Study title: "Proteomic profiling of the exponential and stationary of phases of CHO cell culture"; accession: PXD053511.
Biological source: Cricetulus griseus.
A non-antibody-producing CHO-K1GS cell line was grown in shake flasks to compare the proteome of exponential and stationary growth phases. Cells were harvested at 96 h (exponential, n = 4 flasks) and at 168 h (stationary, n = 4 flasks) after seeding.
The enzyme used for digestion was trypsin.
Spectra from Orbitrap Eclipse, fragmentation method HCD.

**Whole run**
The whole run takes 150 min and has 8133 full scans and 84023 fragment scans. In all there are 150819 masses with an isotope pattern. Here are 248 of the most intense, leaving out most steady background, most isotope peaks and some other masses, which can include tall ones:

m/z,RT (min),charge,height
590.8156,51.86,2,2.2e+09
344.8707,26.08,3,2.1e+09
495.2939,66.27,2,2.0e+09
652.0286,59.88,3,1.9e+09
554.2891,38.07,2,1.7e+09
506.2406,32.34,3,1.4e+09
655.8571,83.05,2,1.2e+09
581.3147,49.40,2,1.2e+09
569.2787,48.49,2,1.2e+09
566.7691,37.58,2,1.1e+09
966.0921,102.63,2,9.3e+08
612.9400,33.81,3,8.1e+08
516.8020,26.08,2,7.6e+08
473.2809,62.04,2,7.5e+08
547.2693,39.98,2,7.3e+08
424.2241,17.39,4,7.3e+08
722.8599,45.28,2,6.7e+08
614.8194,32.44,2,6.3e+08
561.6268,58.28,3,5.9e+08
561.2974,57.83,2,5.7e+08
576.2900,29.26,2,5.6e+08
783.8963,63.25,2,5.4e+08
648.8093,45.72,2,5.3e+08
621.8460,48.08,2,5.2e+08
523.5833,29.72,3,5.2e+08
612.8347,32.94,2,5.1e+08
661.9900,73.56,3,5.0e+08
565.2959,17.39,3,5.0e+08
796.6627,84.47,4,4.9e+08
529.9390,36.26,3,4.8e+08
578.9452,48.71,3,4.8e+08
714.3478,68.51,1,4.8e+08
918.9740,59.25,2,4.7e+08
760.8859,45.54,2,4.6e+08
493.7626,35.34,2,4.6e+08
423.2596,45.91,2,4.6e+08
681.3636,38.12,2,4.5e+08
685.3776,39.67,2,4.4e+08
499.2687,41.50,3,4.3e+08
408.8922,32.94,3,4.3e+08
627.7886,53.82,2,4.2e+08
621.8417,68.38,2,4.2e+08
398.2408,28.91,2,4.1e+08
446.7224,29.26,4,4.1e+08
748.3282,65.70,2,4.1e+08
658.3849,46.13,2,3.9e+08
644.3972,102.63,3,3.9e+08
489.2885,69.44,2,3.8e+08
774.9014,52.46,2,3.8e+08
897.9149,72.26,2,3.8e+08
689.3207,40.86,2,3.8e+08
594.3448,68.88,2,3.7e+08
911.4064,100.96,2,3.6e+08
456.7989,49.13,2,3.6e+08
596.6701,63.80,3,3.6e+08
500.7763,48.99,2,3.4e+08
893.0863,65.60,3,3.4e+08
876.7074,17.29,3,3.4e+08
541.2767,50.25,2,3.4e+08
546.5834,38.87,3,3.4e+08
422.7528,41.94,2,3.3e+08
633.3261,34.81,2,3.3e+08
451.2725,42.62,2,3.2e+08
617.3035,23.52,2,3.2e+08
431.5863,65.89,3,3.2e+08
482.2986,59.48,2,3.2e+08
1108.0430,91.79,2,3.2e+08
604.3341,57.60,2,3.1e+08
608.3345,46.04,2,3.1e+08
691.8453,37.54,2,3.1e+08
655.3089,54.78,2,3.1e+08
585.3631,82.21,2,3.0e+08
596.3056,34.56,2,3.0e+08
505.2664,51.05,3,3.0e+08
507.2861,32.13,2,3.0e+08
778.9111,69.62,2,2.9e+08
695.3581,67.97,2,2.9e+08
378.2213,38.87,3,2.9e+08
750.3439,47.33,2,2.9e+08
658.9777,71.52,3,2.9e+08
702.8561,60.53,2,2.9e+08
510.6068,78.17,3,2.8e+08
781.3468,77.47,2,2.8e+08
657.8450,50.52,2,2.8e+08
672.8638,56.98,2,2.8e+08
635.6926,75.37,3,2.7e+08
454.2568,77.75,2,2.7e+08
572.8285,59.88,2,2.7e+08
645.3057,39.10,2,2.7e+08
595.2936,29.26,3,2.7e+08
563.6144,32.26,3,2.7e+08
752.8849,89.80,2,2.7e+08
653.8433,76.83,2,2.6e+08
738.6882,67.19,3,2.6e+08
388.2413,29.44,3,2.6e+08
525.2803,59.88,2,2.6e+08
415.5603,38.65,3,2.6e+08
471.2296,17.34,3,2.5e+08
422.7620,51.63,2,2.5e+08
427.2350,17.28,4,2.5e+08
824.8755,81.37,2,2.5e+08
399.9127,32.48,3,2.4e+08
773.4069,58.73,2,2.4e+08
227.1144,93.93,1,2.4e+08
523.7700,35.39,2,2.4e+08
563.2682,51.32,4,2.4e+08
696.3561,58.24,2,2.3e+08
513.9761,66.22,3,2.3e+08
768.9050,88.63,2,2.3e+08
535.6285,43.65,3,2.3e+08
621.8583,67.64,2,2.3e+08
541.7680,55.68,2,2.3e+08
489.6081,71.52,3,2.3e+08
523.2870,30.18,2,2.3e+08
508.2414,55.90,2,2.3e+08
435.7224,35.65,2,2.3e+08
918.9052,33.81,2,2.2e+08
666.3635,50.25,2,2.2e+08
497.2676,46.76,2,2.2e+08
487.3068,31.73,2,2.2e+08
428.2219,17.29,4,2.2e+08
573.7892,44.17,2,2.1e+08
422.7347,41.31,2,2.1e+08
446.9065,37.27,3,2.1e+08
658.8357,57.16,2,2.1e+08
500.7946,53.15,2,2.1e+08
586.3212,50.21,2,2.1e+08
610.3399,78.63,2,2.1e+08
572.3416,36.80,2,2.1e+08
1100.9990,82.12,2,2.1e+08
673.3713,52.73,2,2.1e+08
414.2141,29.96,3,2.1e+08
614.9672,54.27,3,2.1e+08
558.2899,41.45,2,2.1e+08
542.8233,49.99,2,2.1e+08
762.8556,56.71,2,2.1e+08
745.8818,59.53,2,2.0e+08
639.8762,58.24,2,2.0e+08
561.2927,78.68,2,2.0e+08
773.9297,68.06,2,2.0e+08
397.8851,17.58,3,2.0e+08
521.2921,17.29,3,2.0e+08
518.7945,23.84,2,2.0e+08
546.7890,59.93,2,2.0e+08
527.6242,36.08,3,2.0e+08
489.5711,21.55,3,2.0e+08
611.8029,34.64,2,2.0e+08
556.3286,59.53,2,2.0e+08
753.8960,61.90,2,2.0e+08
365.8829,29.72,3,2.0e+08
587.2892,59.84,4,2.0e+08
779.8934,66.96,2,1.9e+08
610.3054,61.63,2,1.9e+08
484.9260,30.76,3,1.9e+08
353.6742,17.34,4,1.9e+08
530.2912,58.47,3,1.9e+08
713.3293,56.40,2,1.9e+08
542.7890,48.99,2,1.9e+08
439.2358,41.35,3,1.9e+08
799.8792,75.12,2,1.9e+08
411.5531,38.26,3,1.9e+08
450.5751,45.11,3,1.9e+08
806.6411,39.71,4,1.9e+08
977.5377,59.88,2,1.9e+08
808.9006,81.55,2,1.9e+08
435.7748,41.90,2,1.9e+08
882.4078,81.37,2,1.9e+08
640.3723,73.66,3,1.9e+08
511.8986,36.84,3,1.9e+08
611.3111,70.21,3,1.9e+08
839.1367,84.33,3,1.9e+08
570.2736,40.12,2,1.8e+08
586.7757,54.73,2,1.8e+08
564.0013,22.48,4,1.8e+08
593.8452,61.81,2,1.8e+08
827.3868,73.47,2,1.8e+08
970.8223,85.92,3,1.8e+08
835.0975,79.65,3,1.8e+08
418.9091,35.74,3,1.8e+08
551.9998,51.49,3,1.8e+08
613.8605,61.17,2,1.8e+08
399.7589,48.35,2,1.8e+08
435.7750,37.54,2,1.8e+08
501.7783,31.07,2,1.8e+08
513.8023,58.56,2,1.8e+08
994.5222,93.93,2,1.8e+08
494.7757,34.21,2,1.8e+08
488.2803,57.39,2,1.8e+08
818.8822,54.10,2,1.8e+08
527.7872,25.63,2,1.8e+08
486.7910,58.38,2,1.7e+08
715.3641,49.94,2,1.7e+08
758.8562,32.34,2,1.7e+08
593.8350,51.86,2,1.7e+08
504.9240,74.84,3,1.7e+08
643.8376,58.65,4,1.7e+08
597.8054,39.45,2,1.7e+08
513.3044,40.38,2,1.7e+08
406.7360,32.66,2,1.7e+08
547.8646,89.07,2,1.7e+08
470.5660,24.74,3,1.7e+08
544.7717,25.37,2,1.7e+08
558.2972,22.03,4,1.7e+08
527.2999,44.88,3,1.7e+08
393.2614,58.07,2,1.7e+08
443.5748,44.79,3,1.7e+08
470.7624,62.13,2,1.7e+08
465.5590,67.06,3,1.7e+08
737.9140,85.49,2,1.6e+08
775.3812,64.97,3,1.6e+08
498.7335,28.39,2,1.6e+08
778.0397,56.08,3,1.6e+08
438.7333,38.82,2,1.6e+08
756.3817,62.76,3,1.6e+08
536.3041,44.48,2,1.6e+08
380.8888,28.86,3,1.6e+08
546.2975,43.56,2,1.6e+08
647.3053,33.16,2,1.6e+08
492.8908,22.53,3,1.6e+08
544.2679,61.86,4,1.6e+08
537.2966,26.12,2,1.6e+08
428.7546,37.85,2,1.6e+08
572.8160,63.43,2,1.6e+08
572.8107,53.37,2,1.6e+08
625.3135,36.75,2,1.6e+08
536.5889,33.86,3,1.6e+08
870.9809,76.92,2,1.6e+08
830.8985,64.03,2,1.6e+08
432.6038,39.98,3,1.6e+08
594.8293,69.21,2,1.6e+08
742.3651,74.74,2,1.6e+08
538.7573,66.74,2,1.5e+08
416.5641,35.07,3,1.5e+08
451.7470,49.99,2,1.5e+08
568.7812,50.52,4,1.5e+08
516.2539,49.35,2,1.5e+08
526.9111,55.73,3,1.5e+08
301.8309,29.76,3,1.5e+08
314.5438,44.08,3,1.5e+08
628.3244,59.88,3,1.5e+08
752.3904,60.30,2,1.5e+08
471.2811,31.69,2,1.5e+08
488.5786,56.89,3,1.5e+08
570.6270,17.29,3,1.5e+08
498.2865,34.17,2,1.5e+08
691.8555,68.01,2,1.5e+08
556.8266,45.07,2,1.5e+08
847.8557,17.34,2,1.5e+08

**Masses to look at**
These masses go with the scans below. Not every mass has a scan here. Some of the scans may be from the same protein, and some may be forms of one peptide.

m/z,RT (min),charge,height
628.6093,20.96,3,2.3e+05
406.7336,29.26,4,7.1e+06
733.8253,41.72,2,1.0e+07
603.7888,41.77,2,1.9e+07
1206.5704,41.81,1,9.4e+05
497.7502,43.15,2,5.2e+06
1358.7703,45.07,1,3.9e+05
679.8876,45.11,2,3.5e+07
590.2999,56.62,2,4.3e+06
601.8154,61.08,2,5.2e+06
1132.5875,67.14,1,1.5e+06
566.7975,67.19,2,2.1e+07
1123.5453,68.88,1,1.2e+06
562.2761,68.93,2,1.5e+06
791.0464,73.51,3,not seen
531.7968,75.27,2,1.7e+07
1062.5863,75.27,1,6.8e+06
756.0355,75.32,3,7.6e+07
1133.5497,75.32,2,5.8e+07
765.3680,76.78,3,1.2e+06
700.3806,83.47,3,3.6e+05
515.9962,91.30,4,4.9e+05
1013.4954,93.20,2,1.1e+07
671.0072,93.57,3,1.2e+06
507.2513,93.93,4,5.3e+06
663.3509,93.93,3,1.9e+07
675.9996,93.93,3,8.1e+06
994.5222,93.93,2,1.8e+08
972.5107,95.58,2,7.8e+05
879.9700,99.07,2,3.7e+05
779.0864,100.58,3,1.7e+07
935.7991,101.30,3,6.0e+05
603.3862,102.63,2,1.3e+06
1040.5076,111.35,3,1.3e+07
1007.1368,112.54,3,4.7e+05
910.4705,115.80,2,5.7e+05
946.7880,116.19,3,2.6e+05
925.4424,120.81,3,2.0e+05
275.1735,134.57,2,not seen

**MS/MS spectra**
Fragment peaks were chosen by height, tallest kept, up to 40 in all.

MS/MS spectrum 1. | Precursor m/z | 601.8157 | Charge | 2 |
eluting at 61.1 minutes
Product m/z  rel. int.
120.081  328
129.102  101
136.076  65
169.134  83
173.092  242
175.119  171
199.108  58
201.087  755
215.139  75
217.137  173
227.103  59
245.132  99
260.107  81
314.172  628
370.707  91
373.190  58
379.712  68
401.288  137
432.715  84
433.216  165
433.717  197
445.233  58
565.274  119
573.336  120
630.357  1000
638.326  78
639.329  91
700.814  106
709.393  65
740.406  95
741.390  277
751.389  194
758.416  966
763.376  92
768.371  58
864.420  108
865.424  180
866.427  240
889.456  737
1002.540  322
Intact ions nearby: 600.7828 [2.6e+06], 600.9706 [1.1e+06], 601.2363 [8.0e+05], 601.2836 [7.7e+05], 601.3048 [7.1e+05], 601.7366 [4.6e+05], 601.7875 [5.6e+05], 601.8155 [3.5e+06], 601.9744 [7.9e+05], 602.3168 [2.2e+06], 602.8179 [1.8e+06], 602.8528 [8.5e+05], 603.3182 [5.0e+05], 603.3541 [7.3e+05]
Ions assigned:
mz,ion
630.357,y6
758.416,y7
201.087,b2
889.456,y8
314.172,b3
1002.540,y9
741.390,y7-NH3
173.092,a2
217.137,LM-CO internal
175.119,y1
401.288,y3
573.336,y5
245.132,LM internal
740.406,y7-H2O
370.707,y7-H2O²⁺
260.107,MQ internal
379.712,y7²⁺
445.233,y8²⁺
373.190,LMQ internal
Proposed sequence: AELMQGGDLLR (confidence 0.99)

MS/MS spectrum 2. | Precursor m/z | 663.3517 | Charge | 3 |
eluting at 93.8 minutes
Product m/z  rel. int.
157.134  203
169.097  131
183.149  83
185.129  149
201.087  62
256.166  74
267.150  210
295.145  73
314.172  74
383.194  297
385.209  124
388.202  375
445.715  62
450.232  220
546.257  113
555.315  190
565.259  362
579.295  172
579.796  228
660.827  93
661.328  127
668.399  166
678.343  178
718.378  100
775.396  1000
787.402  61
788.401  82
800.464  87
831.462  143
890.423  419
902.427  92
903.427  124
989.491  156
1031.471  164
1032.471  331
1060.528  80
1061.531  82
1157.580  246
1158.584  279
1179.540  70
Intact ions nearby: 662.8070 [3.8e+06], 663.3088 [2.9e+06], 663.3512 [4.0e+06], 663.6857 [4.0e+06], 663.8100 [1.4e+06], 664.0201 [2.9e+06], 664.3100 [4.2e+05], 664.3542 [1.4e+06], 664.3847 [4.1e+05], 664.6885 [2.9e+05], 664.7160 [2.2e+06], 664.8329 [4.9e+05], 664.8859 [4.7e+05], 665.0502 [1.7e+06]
Ions assigned:
mz,ion
775.396,y7
890.423,y8
388.202,y7²⁺
565.259,y5
383.194,PAVD internal
1158.584,y11 isotope
1157.580,y11
579.796,y11²⁺ isotope
450.232,y4
157.134,a2
555.315,b6
678.343,y6
579.295,y11²⁺
668.399,b7
989.491,y9
185.129,b2
831.462,b8
169.097,PA internal
661.328,y12²⁺ isotope
385.209,b4
660.827,y12²⁺
1061.531,y10 isotope
1060.528,y10
256.166,b3
314.172,IAE internal
201.087,AE internal
445.715,y8²⁺
Proposed sequence: AIAELGIYPAVDPLDSTSR (confidence 0.99)

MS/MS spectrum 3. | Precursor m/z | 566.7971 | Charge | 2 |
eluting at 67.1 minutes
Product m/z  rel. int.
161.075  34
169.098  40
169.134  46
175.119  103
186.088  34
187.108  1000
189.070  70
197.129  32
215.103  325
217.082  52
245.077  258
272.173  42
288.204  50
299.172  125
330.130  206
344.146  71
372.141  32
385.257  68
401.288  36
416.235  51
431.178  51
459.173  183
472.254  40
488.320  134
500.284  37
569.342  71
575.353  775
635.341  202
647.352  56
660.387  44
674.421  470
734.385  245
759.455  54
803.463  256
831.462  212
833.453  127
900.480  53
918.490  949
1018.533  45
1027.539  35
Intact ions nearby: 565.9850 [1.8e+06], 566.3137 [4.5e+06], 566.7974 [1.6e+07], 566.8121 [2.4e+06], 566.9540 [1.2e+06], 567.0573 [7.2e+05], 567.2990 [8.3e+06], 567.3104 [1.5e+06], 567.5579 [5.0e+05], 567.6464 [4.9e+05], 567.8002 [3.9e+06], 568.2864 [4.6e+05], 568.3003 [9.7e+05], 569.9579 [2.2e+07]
Ions assigned:
mz,ion
187.108,a2
918.490,y8
575.353,y5
674.421,y6
215.103,b2
245.077,DE internal
803.463,y7
330.130,b3
459.173,b4
488.320,y4
175.119,y1
344.146,VDE internal
900.480,y8-H2O
217.082,DE-CO internal
431.178,a4
288.204,y2
401.288,y3
Proposed sequence: DVDEVSSLIR (confidence 0.99)
Apparently also in the isolation window: LGQVSFDLPR/2 at m/z 566.31, with y2 272.173, b3 299.172, y3 385.257, y4 500.284, y5 647.352, y6 734.385, y7 833.453, y9 1018.533

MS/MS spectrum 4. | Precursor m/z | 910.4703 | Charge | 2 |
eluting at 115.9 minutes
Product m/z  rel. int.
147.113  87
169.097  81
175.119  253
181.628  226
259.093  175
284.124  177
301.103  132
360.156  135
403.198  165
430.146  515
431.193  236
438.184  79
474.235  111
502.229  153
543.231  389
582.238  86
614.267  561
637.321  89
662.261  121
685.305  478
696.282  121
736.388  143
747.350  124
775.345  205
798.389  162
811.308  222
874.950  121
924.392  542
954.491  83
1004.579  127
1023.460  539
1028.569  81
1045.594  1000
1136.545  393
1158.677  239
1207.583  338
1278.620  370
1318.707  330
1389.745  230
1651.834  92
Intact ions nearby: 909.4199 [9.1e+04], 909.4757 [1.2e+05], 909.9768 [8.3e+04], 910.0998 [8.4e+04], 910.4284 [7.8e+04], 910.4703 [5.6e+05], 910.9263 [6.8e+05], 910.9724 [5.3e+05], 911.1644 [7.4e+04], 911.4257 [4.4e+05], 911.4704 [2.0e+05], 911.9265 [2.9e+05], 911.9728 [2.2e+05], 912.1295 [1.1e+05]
Ions assigned:
mz,ion
1045.594,y9
1318.707,y11
1158.677,y10
431.193,b4
1389.745,y12
775.345,b7
284.124,b3
403.198,a4
502.229,b5
736.388,y6
360.156,PDF internal
747.350,a7
874.950,y15²⁺
662.261,b6
474.235,a5
1651.834,y14
637.321,y5
147.113,y1
169.097,b2
1028.569,y9-NH3
Proposed sequence: APDFAC[+57.0215]LPLVVEDFVK (confidence 0.99)

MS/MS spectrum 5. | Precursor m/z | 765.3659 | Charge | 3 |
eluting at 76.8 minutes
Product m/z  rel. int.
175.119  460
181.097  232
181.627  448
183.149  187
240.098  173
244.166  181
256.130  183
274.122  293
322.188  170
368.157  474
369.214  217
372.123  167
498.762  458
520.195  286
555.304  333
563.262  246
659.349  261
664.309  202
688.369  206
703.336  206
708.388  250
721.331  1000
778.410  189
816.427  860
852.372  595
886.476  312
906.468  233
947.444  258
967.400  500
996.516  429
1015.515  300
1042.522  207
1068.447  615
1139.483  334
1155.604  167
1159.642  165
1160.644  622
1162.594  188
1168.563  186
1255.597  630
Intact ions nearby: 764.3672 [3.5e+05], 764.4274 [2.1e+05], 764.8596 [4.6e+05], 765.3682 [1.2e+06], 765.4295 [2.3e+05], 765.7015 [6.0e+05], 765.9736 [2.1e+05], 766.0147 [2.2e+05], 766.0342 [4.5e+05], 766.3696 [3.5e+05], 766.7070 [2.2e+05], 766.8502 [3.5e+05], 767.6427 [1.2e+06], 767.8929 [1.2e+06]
Ions assigned:
mz,ion
721.331,y6
816.427,b8
1068.447,y9
852.372,y7
967.400,y8
175.119,y1
1139.483,y10
563.262,y4
369.214,b4
1042.522,b10
688.369,b7
664.309,y5
183.149,a2
256.130,PSA internal
1155.604,b11
Proposed sequence: IPSAVGYQPT[+27.9949]LATDMGTMQER (confidence 0.85)

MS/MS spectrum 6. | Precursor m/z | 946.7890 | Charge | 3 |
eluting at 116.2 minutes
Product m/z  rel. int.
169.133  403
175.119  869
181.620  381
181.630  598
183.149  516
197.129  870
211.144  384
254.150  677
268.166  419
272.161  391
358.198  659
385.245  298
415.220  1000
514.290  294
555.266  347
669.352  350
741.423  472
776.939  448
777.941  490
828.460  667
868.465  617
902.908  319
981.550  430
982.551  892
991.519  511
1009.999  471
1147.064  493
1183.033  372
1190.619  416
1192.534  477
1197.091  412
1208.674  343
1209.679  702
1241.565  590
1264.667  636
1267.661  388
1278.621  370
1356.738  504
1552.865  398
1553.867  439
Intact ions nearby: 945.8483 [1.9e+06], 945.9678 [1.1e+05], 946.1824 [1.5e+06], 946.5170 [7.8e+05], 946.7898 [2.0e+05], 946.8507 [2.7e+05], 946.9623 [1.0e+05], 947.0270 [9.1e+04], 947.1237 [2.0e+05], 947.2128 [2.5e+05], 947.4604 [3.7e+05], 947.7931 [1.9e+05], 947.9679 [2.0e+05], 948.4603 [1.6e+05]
Ions assigned:
mz,ion
415.220,y4
358.198,y3
514.290,y5
Proposed sequence: GFQQILAGDYDHLPEQAFYMVGPIE (confidence 0.60)

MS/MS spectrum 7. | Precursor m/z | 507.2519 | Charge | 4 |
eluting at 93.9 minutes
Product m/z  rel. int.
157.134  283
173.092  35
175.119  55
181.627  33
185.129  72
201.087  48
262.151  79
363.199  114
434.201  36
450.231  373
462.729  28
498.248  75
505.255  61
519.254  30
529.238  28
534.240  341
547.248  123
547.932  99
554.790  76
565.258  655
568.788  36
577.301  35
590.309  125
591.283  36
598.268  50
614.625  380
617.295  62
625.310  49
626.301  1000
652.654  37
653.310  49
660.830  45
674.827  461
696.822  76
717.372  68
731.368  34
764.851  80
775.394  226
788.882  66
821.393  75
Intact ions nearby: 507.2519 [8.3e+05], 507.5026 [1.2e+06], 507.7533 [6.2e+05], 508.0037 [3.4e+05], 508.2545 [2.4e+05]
Compared with scan 2, the neutral mass is about 37.95 Da heavier. The peaks in common include that scan's b2, y4, y5 and y7. Shifted by that mass, divided by the ion's charge: scan 2's y11²⁺ to 598.268.
Ions assigned:
mz,ion
565.258,y5
450.231,y4
157.134,a2
775.394,y7
547.248,y5-H2O
363.199,y3
764.851,y14²⁺
262.151,y2
821.393,y15²⁺
185.129,b2
175.119,y1
598.268,y11²⁺
Proposed sequence: AIAELGIYPAVDPLDSTSR + a calcium ion in place of two protons (+37.947 Da) (site open) (confidence 0.90)

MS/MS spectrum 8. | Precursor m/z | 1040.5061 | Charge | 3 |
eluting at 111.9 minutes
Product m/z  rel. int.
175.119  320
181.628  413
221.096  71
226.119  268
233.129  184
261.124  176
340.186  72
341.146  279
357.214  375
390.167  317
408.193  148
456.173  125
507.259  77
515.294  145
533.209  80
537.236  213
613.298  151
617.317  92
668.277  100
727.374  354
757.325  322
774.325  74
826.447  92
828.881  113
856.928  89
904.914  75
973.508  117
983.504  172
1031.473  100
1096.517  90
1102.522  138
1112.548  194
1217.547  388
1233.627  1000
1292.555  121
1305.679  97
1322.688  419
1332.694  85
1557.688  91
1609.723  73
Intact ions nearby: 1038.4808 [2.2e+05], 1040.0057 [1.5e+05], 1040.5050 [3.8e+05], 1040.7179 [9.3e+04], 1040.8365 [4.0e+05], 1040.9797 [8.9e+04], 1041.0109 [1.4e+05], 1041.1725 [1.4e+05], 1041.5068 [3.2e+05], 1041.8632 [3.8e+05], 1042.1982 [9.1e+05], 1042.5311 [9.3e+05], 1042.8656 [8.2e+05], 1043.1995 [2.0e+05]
Ions assigned:
mz,ion
1233.627,y11
1217.547,b10
727.374,y7
175.119,y1
341.146,DPQ internal
613.298,b5
408.193,PYF internal
515.294,y5
1102.522,b9
456.173,DPQD internal
973.508,y9
826.447,y8
617.317,y11²⁺
1557.688,b13
1332.694,y12
507.259,VPYF internal
Proposed sequence: IPDWTPQTYDPQDVMVPYFVPDTPAAR (confidence 0.90)

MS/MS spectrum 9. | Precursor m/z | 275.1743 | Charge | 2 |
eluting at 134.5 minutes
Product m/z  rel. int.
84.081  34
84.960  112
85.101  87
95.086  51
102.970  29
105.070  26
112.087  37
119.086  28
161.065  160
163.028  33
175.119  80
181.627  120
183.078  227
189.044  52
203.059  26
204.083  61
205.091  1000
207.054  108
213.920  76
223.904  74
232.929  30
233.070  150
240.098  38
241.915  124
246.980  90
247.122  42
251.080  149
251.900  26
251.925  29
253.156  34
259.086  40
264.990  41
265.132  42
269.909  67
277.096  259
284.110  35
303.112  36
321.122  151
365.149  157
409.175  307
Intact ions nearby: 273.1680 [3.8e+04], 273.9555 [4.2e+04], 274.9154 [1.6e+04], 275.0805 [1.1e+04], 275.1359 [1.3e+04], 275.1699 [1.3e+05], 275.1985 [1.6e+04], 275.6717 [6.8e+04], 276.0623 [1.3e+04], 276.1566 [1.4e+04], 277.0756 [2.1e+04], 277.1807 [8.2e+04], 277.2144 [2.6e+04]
Ions assigned: none made
Proposed sequence: no peptide assigned

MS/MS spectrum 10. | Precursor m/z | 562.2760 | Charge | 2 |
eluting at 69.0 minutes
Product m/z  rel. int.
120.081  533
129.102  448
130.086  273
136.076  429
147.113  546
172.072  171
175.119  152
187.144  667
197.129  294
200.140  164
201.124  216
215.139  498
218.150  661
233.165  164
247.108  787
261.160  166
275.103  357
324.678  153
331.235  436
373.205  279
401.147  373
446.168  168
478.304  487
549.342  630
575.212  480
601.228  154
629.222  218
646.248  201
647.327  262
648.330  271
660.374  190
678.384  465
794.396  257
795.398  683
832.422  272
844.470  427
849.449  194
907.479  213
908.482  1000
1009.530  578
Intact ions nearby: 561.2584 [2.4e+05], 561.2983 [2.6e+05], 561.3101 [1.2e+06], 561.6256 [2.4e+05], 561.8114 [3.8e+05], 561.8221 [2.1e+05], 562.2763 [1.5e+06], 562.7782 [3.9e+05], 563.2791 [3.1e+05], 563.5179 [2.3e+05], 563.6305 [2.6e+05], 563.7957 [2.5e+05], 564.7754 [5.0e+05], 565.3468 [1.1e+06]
Ions assigned:
mz,ion
247.108,a2
218.150,y2
549.342,y5
147.113,y1
120.081,immonium F
478.304,y4
575.212,b5
678.384,y6
129.102,y1-H2O
331.235,y3
136.076,immonium Y
275.103,b2
130.086,y1-NH3
832.422,y8-NH3
629.222,b6-NH3
201.124,y2-NH3
646.248,b6
849.449,y8
660.374,y6-H2O
172.072,GN internal
446.168,b4
261.160,FL internal
200.140,y2-H2O
233.165,FL-CO internal
Proposed sequence: [-17.0265]-QYGNEAFLAK (confidence 0.99)

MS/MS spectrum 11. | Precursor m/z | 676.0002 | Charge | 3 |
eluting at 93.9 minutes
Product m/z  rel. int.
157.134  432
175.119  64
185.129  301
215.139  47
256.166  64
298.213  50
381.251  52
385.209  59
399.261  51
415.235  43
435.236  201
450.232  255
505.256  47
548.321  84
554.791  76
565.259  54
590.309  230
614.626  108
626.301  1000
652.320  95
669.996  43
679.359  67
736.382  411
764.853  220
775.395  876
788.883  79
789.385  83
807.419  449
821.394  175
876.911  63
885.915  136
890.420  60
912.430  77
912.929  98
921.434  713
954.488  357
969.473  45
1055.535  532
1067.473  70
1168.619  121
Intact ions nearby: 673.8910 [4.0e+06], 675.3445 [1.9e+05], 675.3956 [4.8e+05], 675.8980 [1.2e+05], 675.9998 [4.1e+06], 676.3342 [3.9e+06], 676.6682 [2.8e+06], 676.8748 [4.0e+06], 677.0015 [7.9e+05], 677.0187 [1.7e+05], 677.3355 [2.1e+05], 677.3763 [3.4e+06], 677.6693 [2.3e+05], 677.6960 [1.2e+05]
Ions assigned: none made
Proposed sequence: no peptide assigned

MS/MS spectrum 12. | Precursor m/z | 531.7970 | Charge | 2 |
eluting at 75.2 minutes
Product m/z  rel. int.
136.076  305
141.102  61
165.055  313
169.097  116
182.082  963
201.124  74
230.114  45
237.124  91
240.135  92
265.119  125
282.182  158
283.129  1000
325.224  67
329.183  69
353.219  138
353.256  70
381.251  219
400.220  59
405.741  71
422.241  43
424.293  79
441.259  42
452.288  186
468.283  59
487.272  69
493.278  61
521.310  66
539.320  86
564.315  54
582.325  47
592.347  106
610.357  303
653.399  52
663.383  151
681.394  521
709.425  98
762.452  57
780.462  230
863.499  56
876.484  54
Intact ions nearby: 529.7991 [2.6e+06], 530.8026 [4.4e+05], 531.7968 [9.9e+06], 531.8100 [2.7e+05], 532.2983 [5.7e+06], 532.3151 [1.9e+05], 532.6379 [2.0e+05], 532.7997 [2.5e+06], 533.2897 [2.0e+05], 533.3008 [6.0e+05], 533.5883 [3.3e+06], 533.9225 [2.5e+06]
Ions assigned:
mz,ion
283.129,y2
182.082,y1
136.076,immonium Y
780.462,b8
381.251,b4
265.119,y2-H2O
709.425,b7
201.124,LS internal
353.256,a4
329.183,LSQ internal
400.220,LSQA internal
762.452,b8-H2O
863.499,b9-H2O
Proposed sequence: LIGPLSQATY (confidence 0.90)

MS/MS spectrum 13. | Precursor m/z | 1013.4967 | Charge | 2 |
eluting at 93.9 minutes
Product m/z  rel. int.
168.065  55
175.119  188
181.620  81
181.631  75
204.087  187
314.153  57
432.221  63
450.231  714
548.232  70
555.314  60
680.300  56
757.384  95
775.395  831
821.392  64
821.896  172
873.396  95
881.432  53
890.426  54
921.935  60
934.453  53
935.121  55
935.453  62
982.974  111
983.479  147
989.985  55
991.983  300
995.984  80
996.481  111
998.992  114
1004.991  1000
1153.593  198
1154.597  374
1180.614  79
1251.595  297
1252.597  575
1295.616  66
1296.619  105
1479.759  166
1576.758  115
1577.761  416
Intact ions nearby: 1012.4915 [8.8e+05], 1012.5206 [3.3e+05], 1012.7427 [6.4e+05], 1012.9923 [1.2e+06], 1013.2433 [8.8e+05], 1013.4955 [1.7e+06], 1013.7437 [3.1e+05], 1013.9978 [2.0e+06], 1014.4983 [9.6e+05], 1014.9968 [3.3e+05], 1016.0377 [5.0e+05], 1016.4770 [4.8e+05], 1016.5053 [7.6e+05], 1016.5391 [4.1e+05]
Ions assigned: none made
Proposed sequence: unknown

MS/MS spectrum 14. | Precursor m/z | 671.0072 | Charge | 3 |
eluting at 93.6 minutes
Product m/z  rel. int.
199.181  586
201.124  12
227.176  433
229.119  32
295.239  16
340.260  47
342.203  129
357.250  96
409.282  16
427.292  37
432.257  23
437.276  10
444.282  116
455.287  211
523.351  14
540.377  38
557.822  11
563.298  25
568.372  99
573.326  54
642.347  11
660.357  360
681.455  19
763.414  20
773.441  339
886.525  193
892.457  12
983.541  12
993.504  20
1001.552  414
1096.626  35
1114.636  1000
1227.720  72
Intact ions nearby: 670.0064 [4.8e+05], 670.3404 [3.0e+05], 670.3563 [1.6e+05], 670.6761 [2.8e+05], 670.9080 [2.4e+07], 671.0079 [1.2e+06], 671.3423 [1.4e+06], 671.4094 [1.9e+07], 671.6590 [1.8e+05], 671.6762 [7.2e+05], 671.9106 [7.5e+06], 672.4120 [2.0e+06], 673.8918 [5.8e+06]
Ions assigned:
mz,ion
563.298,y5
432.257,y4
763.414,y7
993.504,y9
892.457,y8
Proposed sequence: ESLAQTSSTITESLMGISR (confidence 0.90)
Apparently also in the isolation window: IILDLISESPIK/2 at m/z 670.91, with b2 227.176, b3 340.260, y3 357.250, y4 444.282, b4 455.287, b5 568.372, y5 573.326, y6 660.357, b6 681.455, y7 773.441, y8 886.525, y9 1001.552, y10 1114.636, y11 1227.720

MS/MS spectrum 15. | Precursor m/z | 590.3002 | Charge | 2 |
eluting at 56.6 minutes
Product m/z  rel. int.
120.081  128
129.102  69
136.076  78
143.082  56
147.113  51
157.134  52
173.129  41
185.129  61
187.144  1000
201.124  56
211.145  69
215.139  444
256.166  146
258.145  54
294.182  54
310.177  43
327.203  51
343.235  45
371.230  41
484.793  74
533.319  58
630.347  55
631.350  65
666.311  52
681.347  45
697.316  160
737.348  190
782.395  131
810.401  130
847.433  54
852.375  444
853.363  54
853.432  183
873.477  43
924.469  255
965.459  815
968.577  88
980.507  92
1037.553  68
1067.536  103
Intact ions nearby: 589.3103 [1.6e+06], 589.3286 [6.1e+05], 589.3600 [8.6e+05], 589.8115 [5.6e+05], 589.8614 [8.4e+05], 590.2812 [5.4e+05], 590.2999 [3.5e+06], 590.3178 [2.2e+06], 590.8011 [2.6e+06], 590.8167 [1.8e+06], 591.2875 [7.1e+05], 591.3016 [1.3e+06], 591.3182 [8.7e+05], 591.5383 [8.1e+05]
Ions assigned:
mz,ion
187.144,a2
965.459,y8
215.139,b2
852.375,y7
737.348,y6
120.081,immonium F
129.102,y1-H2O
294.182,y2
666.311,y5
147.113,y1
Proposed sequence: TLLDANEEFK (confidence 0.99)
Apparently also in the isolation window: ISGLIYEETR/2 at m/z 590.82, with b2 201.124, b3 258.145, b4 371.230, y5 697.316, y6 810.401, y8 980.507, y9 1067.536

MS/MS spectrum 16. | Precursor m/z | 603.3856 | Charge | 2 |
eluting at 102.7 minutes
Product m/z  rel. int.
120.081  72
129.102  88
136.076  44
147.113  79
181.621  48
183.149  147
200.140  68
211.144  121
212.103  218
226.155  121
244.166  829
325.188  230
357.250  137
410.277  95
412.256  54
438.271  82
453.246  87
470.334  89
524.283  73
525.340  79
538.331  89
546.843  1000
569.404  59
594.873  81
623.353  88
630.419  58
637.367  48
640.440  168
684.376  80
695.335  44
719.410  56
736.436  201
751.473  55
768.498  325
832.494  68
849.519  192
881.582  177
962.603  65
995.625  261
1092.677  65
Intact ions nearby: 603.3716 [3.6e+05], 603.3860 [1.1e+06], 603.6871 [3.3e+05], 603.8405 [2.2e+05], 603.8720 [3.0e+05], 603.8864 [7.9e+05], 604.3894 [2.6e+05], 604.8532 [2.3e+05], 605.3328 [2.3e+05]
Ions assigned: none made
Proposed sequence: unassigned

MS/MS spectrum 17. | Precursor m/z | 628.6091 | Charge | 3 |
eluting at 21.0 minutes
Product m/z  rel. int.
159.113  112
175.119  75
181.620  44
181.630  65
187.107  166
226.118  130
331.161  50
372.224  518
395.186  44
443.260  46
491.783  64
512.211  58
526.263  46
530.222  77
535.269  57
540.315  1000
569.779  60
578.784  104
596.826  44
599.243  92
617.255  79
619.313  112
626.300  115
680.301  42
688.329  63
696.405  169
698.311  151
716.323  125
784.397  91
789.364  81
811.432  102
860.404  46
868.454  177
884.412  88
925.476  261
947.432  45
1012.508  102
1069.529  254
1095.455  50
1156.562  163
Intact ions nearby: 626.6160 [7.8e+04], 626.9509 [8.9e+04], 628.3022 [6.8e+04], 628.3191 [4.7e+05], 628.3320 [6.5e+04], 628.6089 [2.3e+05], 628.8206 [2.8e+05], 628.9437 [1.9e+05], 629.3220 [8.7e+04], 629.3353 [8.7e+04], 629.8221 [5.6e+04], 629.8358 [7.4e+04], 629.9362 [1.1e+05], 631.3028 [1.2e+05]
Ions assigned:
mz,ion
626.300,y5
789.364,y6
175.119,y1
1095.455,b10
860.404,y7
947.432,y8
395.186,y6²⁺
Proposed sequence: YRPC[+57.0215]DSSASAYAENHR (confidence 0.90)

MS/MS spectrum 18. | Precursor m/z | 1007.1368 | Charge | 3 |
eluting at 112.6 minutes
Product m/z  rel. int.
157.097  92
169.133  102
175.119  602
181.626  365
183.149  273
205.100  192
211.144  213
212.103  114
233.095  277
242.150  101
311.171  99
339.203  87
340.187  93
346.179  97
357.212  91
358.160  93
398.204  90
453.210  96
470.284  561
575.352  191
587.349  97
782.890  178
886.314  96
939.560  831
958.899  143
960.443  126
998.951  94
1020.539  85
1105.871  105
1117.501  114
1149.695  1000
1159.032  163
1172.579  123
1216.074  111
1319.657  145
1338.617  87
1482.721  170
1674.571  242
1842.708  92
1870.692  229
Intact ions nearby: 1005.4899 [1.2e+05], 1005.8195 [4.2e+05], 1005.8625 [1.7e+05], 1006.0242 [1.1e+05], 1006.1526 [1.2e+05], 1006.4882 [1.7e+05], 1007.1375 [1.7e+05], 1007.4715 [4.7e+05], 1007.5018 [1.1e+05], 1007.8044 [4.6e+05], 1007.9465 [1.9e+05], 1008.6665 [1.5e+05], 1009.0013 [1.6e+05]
Ions assigned:
mz,ion
1149.695,y11
939.560,y9
470.284,y9²⁺
233.095,b2
183.149,PL-CO internal
1674.571,b15
1870.692,b17
211.144,PL internal
205.100,a2
575.352,y11²⁺
1159.032,y22²⁺
212.103,PN internal
311.171,PNV internal
346.179,b3
358.160,LED internal
1842.708,a17
Proposed sequence: TMLEDLGMDDEGDDDPVPLPNVNAAILK with a sodium ion in place of a proton (+21.982 Da); the site is not settled (confidence 0.40)

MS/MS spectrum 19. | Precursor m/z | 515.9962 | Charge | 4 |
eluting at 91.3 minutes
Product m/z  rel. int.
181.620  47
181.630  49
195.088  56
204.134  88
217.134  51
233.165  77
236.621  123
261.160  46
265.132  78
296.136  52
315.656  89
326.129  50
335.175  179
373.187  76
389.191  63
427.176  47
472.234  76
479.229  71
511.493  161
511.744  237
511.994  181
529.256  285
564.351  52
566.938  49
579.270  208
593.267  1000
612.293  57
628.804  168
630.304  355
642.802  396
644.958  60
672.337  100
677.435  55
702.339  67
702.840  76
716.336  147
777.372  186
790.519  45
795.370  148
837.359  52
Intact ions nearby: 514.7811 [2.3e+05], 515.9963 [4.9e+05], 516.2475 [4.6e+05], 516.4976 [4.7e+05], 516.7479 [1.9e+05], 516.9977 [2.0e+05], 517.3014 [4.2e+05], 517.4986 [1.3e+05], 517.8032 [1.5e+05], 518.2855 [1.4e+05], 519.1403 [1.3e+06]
Ions assigned:
mz,ion
630.304,y6
529.256,y5
511.744,precursor-NH3⁴⁺
777.372,y7
511.994,precursor-NH3⁴⁺ isotope
335.175,y3
511.493,precursor-H2O⁴⁺
236.621,y4²⁺
315.656,y6²⁺
204.134,y2
265.132,y5²⁺
233.165,a2
373.187,QPF internal
472.234,y4
479.229,y17⁴⁺
389.191,y7²⁺
612.293,y6-H2O
296.136,TGH internal
326.129,GHM internal
427.176,TGHM internal
261.160,b2
Proposed sequence: FLSQPFQVAEVFTGHMGK and a calcium ion in place of two protons (+37.947 Da), position not fixed by the fragments (confidence 0.40)

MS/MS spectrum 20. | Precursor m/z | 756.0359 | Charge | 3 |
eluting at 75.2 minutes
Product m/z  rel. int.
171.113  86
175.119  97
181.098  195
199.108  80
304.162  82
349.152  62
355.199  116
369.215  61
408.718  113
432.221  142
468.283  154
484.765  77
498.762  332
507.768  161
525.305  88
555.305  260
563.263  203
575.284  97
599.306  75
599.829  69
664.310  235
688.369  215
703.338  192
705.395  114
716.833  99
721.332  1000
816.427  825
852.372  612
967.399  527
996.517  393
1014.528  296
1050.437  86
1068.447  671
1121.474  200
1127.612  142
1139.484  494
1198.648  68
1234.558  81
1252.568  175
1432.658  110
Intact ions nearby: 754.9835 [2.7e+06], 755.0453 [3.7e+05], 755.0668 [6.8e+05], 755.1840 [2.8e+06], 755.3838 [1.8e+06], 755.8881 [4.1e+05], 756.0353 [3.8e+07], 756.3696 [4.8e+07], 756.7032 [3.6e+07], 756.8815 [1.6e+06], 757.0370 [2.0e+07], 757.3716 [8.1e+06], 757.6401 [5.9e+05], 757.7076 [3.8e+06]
Against scan 5, this peptide measures about 27.99 Da lighter. Recurring here: scan 5's y1, y4, y5, y6, y7, y8, y9 and y10. Shifted by that mass: that scan's b10 to 1014.528, b11 to 1127.612.
Ions assigned:
mz,ion
721.332,y6
816.427,b8
1068.447,y9
852.372,y7
967.399,y8
1139.484,y10
996.517,b10-H2O
1014.528,b10
664.310,y5
688.369,b7
563.263,y4
1121.474,y10-H2O
181.098,PT-H2O internal
1252.568,y11
468.283,b5
1127.612,b11
432.221,y3
355.199,PSAV internal
1432.658,y13-H2O
716.833,y13-H2O²⁺
575.284,PSAVGY internal
175.119,y1
525.305,b6
1050.437,y9-H2O
171.113,AV internal
304.162,y2
1234.558,y11-H2O
199.108,PT internal
599.306,PTLATD internal
1198.648,b12
349.152,GYQ internal
369.215,b4
Proposed sequence: IPSAVGYQPTLATDMGTMQER (confidence 0.95)

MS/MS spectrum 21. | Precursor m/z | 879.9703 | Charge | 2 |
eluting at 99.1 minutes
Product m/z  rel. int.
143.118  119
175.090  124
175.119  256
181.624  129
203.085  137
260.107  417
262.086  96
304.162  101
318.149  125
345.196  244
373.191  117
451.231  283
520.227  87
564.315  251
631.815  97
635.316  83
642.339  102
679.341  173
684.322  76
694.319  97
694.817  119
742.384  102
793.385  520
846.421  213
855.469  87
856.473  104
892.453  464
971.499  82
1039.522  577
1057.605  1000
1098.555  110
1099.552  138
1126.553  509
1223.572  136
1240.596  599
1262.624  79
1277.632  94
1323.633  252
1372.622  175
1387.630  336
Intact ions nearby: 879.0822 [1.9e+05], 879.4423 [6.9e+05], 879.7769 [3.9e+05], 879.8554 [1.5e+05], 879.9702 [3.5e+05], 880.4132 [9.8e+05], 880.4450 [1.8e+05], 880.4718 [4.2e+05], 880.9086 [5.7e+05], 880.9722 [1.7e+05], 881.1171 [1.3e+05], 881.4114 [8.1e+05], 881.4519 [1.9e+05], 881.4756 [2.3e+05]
Ions assigned:
mz,ion
1057.605,y9
175.119,y1
635.316,y5
684.322,b7-H2O
Proposed sequence: TTLDDGVPVLLFESPR (confidence 0.60)

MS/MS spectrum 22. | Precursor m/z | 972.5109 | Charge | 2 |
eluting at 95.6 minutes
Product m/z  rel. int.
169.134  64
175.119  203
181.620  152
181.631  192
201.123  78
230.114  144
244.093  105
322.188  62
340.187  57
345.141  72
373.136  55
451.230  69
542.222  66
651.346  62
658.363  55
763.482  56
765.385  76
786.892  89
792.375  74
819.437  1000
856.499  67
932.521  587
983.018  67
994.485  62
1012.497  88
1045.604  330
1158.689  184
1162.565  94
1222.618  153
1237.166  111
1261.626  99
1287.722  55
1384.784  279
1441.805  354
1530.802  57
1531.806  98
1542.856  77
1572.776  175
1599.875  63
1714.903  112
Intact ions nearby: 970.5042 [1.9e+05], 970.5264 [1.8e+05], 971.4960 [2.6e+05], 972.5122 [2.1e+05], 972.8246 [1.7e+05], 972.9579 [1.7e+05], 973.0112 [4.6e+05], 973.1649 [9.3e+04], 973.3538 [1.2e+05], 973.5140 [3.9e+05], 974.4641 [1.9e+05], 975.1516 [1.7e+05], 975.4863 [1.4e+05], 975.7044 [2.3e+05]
Ions assigned:
mz,ion
819.437,y7
932.521,y8
1441.805,y13
1045.604,y9
1384.784,y12
175.119,y1
1158.689,y10
230.114,b2
1714.903,y16
1012.497,b10
201.123,SI internal
1542.856,y14
345.141,b3
451.230,y3
542.222,b6-H2O
1599.875,y15
994.485,b10-H2O
651.346,y5
322.188,y2
340.187,PEL internal
1287.722,y11
Proposed sequence: TQDGTGPELILPASIEFR (confidence 0.99)
Apparently also in the isolation window: DQEPDVVQELLQDSSDK/2 at m/z 972.96, with b2 244.093, b3 373.136, y7 792.375, y10 1162.565, y11 1261.626, y14 1572.776

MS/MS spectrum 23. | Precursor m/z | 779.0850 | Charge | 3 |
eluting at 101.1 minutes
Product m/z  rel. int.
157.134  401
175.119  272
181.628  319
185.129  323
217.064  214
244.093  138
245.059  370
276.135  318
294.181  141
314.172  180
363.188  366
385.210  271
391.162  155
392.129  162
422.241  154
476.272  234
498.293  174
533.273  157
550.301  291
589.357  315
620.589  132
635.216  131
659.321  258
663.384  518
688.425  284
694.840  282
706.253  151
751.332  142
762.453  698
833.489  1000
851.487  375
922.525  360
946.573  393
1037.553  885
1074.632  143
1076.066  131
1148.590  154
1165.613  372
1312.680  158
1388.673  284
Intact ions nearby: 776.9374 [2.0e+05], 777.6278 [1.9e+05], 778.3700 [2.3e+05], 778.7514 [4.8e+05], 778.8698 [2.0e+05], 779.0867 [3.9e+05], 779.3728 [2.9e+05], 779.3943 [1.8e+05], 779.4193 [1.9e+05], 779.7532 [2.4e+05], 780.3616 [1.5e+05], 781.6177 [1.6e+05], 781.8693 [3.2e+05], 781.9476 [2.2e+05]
Ions assigned: none made
Proposed sequence: unidentified
Some peaks fit a peptide that may have been co-isolated: AIEALKEFNEDGALAVLQQFK/3 at m/z 778.75, with b2 185.129, y2 294.181, b3 314.172, b4 385.210, y3 422.241, b5 498.293, y4 550.301, y5 663.384, y6 762.453, y7 833.489, y8 946.573, y10 1074.632, b13 1388.673

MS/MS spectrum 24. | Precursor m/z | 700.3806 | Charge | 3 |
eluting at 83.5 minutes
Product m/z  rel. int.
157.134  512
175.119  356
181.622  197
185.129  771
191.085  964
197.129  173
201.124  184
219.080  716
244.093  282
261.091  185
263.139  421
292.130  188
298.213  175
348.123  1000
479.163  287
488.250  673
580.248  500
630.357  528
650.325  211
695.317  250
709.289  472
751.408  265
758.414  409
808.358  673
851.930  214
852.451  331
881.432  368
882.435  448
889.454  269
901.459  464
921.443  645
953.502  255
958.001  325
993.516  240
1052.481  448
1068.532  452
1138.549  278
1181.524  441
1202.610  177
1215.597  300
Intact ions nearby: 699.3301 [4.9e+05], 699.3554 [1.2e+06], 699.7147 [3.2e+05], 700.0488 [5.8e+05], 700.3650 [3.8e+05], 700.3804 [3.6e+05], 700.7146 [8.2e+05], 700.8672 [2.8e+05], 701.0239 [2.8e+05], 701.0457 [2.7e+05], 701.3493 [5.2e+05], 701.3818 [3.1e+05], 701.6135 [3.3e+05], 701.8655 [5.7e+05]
Relative to scan 1, the neutral mass is about 896.50 Da heavier. Shared peaks include that scan's y1, y6, y7 and y8.
Ions assigned:
mz,ion
185.129,b2
630.357,y6
157.134,a2
901.459,y16²⁺
758.414,y7
175.119,y1
958.001,y17²⁺
889.454,y8
993.516,y18²⁺
1202.610,y11
298.213,b3
Proposed sequence: IAIDNLEKAELMQGGDLLR (confidence 0.90)

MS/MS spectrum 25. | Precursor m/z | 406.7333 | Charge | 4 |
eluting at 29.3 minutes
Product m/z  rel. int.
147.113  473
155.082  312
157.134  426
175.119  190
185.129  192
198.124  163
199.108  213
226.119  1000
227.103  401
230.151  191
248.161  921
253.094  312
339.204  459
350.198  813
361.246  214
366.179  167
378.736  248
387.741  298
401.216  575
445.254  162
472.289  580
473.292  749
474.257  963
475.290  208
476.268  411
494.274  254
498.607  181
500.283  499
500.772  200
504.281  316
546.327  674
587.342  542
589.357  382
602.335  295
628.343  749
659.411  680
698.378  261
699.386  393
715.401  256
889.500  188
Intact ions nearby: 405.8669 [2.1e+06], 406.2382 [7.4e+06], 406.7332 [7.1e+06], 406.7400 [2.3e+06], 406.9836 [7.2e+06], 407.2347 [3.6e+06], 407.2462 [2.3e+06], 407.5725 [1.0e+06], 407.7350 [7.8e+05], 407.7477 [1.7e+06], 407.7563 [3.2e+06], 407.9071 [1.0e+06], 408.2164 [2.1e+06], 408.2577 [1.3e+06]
Ions assigned:
mz,ion
147.113,y1
157.134,a2
602.335,y11²⁺
185.129,b2
Proposed sequence: ALHVPKAPGFAQM[+15.9949]LK (confidence 0.45); LAGTQPLEVLEAVQR (confidence 0.15)

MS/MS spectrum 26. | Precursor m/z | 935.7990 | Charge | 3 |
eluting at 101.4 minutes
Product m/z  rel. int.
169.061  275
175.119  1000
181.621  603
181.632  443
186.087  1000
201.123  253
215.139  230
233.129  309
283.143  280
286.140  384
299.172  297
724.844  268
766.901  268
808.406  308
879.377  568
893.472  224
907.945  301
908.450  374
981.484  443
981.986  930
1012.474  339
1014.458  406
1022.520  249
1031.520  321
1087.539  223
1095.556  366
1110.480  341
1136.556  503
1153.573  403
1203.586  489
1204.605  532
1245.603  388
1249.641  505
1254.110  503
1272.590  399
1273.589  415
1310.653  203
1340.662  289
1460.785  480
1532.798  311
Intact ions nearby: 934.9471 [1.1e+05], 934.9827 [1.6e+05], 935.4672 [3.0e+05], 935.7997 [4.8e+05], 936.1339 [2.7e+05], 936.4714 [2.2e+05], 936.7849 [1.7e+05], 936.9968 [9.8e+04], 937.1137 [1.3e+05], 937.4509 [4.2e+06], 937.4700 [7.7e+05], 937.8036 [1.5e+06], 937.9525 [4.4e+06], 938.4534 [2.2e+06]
Ions assigned: none made
Proposed sequence: no peptide assigned

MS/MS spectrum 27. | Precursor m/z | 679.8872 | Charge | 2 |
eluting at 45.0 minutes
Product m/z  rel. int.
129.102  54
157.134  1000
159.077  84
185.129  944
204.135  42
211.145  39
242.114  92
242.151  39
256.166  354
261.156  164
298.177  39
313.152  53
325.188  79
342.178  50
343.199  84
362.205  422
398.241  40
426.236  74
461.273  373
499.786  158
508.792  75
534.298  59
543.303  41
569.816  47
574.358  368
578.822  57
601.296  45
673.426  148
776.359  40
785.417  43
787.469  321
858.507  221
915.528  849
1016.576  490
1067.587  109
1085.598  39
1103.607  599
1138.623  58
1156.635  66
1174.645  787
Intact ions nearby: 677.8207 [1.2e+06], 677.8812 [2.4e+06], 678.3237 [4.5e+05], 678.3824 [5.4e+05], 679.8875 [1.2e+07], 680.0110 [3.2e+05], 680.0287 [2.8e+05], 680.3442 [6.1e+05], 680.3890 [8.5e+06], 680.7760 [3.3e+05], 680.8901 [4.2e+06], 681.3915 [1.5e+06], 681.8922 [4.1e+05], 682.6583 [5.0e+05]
Ions assigned:
mz,ion
157.134,a2
185.129,b2
915.528,y10
1174.645,y13
1103.607,y12
1016.576,y11
362.205,y4
461.273,y5
574.358,y6
256.166,b3
787.469,y8
858.507,y9
261.156,y3
499.786,y11-H2O²⁺
673.426,y7
343.199,b4
159.077,AS internal
325.188,b4-H2O
508.792,y11²⁺
426.236,b5-H2O
1156.635,y13-H2O
1138.623,b13-NH3
578.822,y13-H2O²⁺
129.102,y1-H2O
342.178,GANV internal
785.417,b9
204.135,y2
543.303,y12-H2O²⁺
398.241,ANVI internal
1085.598,y12-H2O
Proposed sequence: AIASTGANVIVTGGK (confidence 0.99)

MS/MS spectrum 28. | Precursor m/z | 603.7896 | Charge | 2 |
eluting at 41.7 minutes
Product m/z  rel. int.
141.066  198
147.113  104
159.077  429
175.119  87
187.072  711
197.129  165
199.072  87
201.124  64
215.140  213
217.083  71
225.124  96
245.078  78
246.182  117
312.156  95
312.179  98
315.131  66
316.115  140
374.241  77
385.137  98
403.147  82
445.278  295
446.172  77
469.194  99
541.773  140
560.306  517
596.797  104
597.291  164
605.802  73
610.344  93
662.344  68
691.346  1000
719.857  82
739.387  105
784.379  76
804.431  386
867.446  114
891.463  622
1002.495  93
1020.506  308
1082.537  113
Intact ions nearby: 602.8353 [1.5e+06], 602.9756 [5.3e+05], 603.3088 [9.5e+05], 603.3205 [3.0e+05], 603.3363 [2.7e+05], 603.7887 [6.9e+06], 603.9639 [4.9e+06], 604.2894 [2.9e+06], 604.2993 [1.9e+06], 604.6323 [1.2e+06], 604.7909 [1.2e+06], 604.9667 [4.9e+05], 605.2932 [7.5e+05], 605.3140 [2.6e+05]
Ions assigned:
mz,ion
691.346,y6
187.072,b2
891.463,y8
560.306,y5
159.077,a2
804.431,y7
1020.506,y9
445.278,y4
316.115,b3
246.182,y2
147.113,y1
385.137,b4-H2O
1002.495,y9-H2O
199.072,ES-H2O internal
403.147,b4
446.172,MDAQ internal
374.241,y3
217.083,ES internal
315.131,DAQ internal
201.124,SL internal
Proposed sequence: GEESLMDAQVK (confidence 0.99)
Apparently also in the isolation window: ELEDLQSQQENALHR/3 at m/z 603.96, with y1 175.119, y2 312.179, y5 610.344, y6 739.387, y7 867.446, y9 1082.537

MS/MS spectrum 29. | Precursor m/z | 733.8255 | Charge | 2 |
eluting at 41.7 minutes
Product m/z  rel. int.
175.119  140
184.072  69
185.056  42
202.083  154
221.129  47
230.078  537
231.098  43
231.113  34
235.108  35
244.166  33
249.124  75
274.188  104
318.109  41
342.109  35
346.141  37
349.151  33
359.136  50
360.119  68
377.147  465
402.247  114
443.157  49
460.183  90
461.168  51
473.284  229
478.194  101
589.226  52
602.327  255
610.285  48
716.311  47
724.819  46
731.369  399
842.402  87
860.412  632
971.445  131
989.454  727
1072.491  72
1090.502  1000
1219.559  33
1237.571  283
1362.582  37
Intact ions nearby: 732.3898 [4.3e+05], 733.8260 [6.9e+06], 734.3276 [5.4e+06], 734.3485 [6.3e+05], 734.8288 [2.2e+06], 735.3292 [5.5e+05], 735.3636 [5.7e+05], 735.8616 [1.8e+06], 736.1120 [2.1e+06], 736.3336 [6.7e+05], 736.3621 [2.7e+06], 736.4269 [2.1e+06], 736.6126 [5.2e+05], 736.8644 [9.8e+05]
Ions assigned:
mz,ion
1090.502,y9
989.454,y8
860.412,y7
230.078,b2
377.147,b3
731.369,y6
1237.571,y10
602.327,y5
473.284,y4
202.083,a2
175.119,y1
971.445,y8-H2O
402.247,y3
274.188,y2
478.194,b4
460.183,b4-H2O
842.402,y7-H2O
249.124,FT internal
1072.491,y9-H2O
360.119,b3-NH3
589.226,b5-H2O
461.168,b4-NH3
359.136,b3-H2O
610.285,y10-H2O²⁺
221.129,FT-CO internal
724.819,precursor-H2O²⁺
231.098,TE internal
231.113,FT-H2O internal
349.151,a3
1219.559,y10-H2O
Proposed sequence: NDFTEEEEAQVR (confidence 0.99)

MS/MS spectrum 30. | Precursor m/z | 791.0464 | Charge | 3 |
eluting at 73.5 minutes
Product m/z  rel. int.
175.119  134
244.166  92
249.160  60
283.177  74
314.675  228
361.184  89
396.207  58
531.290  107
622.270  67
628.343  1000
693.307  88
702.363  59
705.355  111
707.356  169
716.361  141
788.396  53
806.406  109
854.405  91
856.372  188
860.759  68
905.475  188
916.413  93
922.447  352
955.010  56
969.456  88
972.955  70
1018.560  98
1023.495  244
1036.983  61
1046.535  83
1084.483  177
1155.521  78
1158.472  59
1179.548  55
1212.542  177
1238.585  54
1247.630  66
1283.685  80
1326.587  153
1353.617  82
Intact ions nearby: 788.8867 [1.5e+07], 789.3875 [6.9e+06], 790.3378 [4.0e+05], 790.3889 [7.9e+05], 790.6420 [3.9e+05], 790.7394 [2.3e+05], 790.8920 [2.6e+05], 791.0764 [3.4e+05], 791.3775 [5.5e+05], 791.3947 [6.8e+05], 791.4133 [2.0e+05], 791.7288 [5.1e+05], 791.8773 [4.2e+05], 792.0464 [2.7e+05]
Ions assigned:
mz,ion
175.119,y1
705.355,y7
1046.535,y11
396.207,b7²⁺
Proposed sequence: HLPSELNEEEFGGNLADLGSSR (confidence 0.60)

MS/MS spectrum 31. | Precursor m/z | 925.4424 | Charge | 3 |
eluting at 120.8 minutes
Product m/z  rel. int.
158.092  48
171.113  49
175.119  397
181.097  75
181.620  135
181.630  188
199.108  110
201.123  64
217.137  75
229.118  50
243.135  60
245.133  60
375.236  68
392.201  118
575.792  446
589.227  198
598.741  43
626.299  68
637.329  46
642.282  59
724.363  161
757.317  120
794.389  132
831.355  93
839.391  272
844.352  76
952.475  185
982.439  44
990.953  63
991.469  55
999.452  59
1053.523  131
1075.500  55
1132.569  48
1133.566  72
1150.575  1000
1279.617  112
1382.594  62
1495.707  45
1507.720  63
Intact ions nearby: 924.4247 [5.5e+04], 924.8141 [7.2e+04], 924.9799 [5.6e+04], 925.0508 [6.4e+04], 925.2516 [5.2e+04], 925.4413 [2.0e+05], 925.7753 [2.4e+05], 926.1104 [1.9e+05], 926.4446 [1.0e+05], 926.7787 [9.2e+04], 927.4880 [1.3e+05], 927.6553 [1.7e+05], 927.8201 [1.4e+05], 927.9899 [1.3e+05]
Ions assigned:
mz,ion
1150.575,y10
575.792,y10²⁺
175.119,y1
839.391,y7
589.227,PDNFD internal
952.475,y8
724.363,y6
794.389,b7
1053.523,y9
392.201,b3
1279.617,y11
199.108,PT internal
217.137,a2
181.097,PT-H2O internal
626.299,b5
375.236,y3
201.123,LS internal
990.953,y17²⁺
1507.720,y13
1382.594,b12
245.133,b2
243.135,LE internal
229.118,DL internal
171.113,PT-CO internal
1132.569,y10-H2O
158.092,y1-NH3
637.329,y5
1495.707,b13
982.439,y17-NH3²⁺
Proposed sequence: MLFFSPAPDNFDLEPTLDSFDLSR (confidence 0.99)

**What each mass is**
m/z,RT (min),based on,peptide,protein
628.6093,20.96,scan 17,YRPC[+57.0215]DSSASAYAENHR,Sec16a
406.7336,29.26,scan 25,ALHVPKAPGFAQM[+15.9949]LK (only a guess),"Cct8, if the peptide is right"
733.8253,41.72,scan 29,NDFTEEEEAQVR,Skp1
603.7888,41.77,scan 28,GEESLMDAQVK,Cct8
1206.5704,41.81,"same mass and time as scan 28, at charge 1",GEESLMDAQVK,Cct8
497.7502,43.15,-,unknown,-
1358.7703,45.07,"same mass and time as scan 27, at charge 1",AIASTGANVIVTGGK,Cct8
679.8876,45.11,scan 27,AIASTGANVIVTGGK,Cct8
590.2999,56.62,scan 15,TLLDANEEFK,Bnip1
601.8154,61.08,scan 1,AELMQGGDLLR,Bnip1
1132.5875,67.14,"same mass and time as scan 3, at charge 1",DVDEVSSLIR,Cct8
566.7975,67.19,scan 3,DVDEVSSLIR,Cct8
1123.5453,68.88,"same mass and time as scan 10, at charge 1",[-17.0265]-QYGNEAFLAK,Cct8
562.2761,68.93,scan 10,[-17.0265]-QYGNEAFLAK,Cct8
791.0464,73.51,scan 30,HLPSELNEEEFGGNLADLGSSR (uncertain),"Sec16a, if the peptide is right"
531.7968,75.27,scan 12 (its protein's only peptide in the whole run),LIGPLSQATY,Uncharacterized protein (G3IKH8) (rests on one peptide)
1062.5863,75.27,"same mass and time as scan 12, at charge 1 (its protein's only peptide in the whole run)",LIGPLSQATY,Uncharacterized protein (G3IKH8) (rests on one peptide)
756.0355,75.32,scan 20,IPSAVGYQPTLATDMGTMQER,ATP synthase subunit beta (G3HRN0)
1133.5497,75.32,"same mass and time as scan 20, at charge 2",IPSAVGYQPTLATDMGTMQER,ATP synthase subunit beta (G3HRN0)
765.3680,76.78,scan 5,IPSAVGYQPT[+27.9949]LATDMGTMQER,ATP synthase subunit beta (G3HRN0)
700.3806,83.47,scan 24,IAIDNLEKAELMQGGDLLR,Bnip1
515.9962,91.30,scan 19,FLSQPFQVAEVFTGHMGK with a calcium ion in place of two protons (+37.947 Da); the site is not settled (only a guess),"ATP synthase subunit beta (G3HRN0), if the peptide is right"
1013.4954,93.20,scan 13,unknown,-
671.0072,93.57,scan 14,ESLAQTSSTITESLMGISR,Bnip1
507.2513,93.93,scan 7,AIAELGIYPAVDPLDSTSR with a calcium ion in place of two protons (+37.947 Da) (unlocalised),ATP synthase subunit beta (G3HRN0)
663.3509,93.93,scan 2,AIAELGIYPAVDPLDSTSR,ATP synthase subunit beta (G3HRN0)
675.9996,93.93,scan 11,unknown,-
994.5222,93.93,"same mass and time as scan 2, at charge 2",AIAELGIYPAVDPLDSTSR,ATP synthase subunit beta (G3HRN0)
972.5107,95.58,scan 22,TQDGTGPELILPASIEFR,Afdn
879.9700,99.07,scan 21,TTLDDGVPVLLFESPR (uncertain),"Mcph1, if the peptide is right"
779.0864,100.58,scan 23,unknown,-
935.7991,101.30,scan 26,unknown,-
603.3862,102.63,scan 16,unknown,-
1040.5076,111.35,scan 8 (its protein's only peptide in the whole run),IPDWTPQTYDPQDVMVPYFVPDTPAAR,Sgsh (rests on one peptide)
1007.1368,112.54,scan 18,"TMLEDLGMDDEGDDDPVPLPNVNAAILK plus a sodium ion in place of a proton (+21.982 Da), site not determined (only a guess)","Skp1, if the peptide is right"
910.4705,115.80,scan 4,APDFAC[+57.0215]LPLVVEDFVK,Deformed epidermal autoregulatory factor 1 homolog (G3I3G3)
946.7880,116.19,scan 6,GFQQILAGDYDHLPEQAFYMVGPIE (uncertain),"ATP synthase subunit beta (G3HRN0), if the peptide is right"
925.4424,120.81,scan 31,MLFFSPAPDNFDLEPTLDSFDLSR,Eefsec
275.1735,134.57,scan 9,unknown,-

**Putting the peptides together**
- Scans 1, 14, 15 and 24: 4 peptides of BCL2/adenovirus E1B interacting protein 1 (Bnip1, G3H9Q4). These scans cover residues 104-122, 129-147 and 169-178 of its 228 residues.
- Scans 2, 5, 7 and 20: 2 peptides of ATP synthase subunit beta (I79_013474, G3HRN0). These scans cover residues 330-350 and 393-411 of its 534 residues. Scans 6 and 19 may belong here too.
- Scans 3, 10, 27 and 28: 4 peptides of T-complex protein 1 subunit theta (Cct8, A0A8C2QC84). These scans cover residues 156-165, 172-181 and 271-296 of its 548 residues. Scan 25 may belong here too.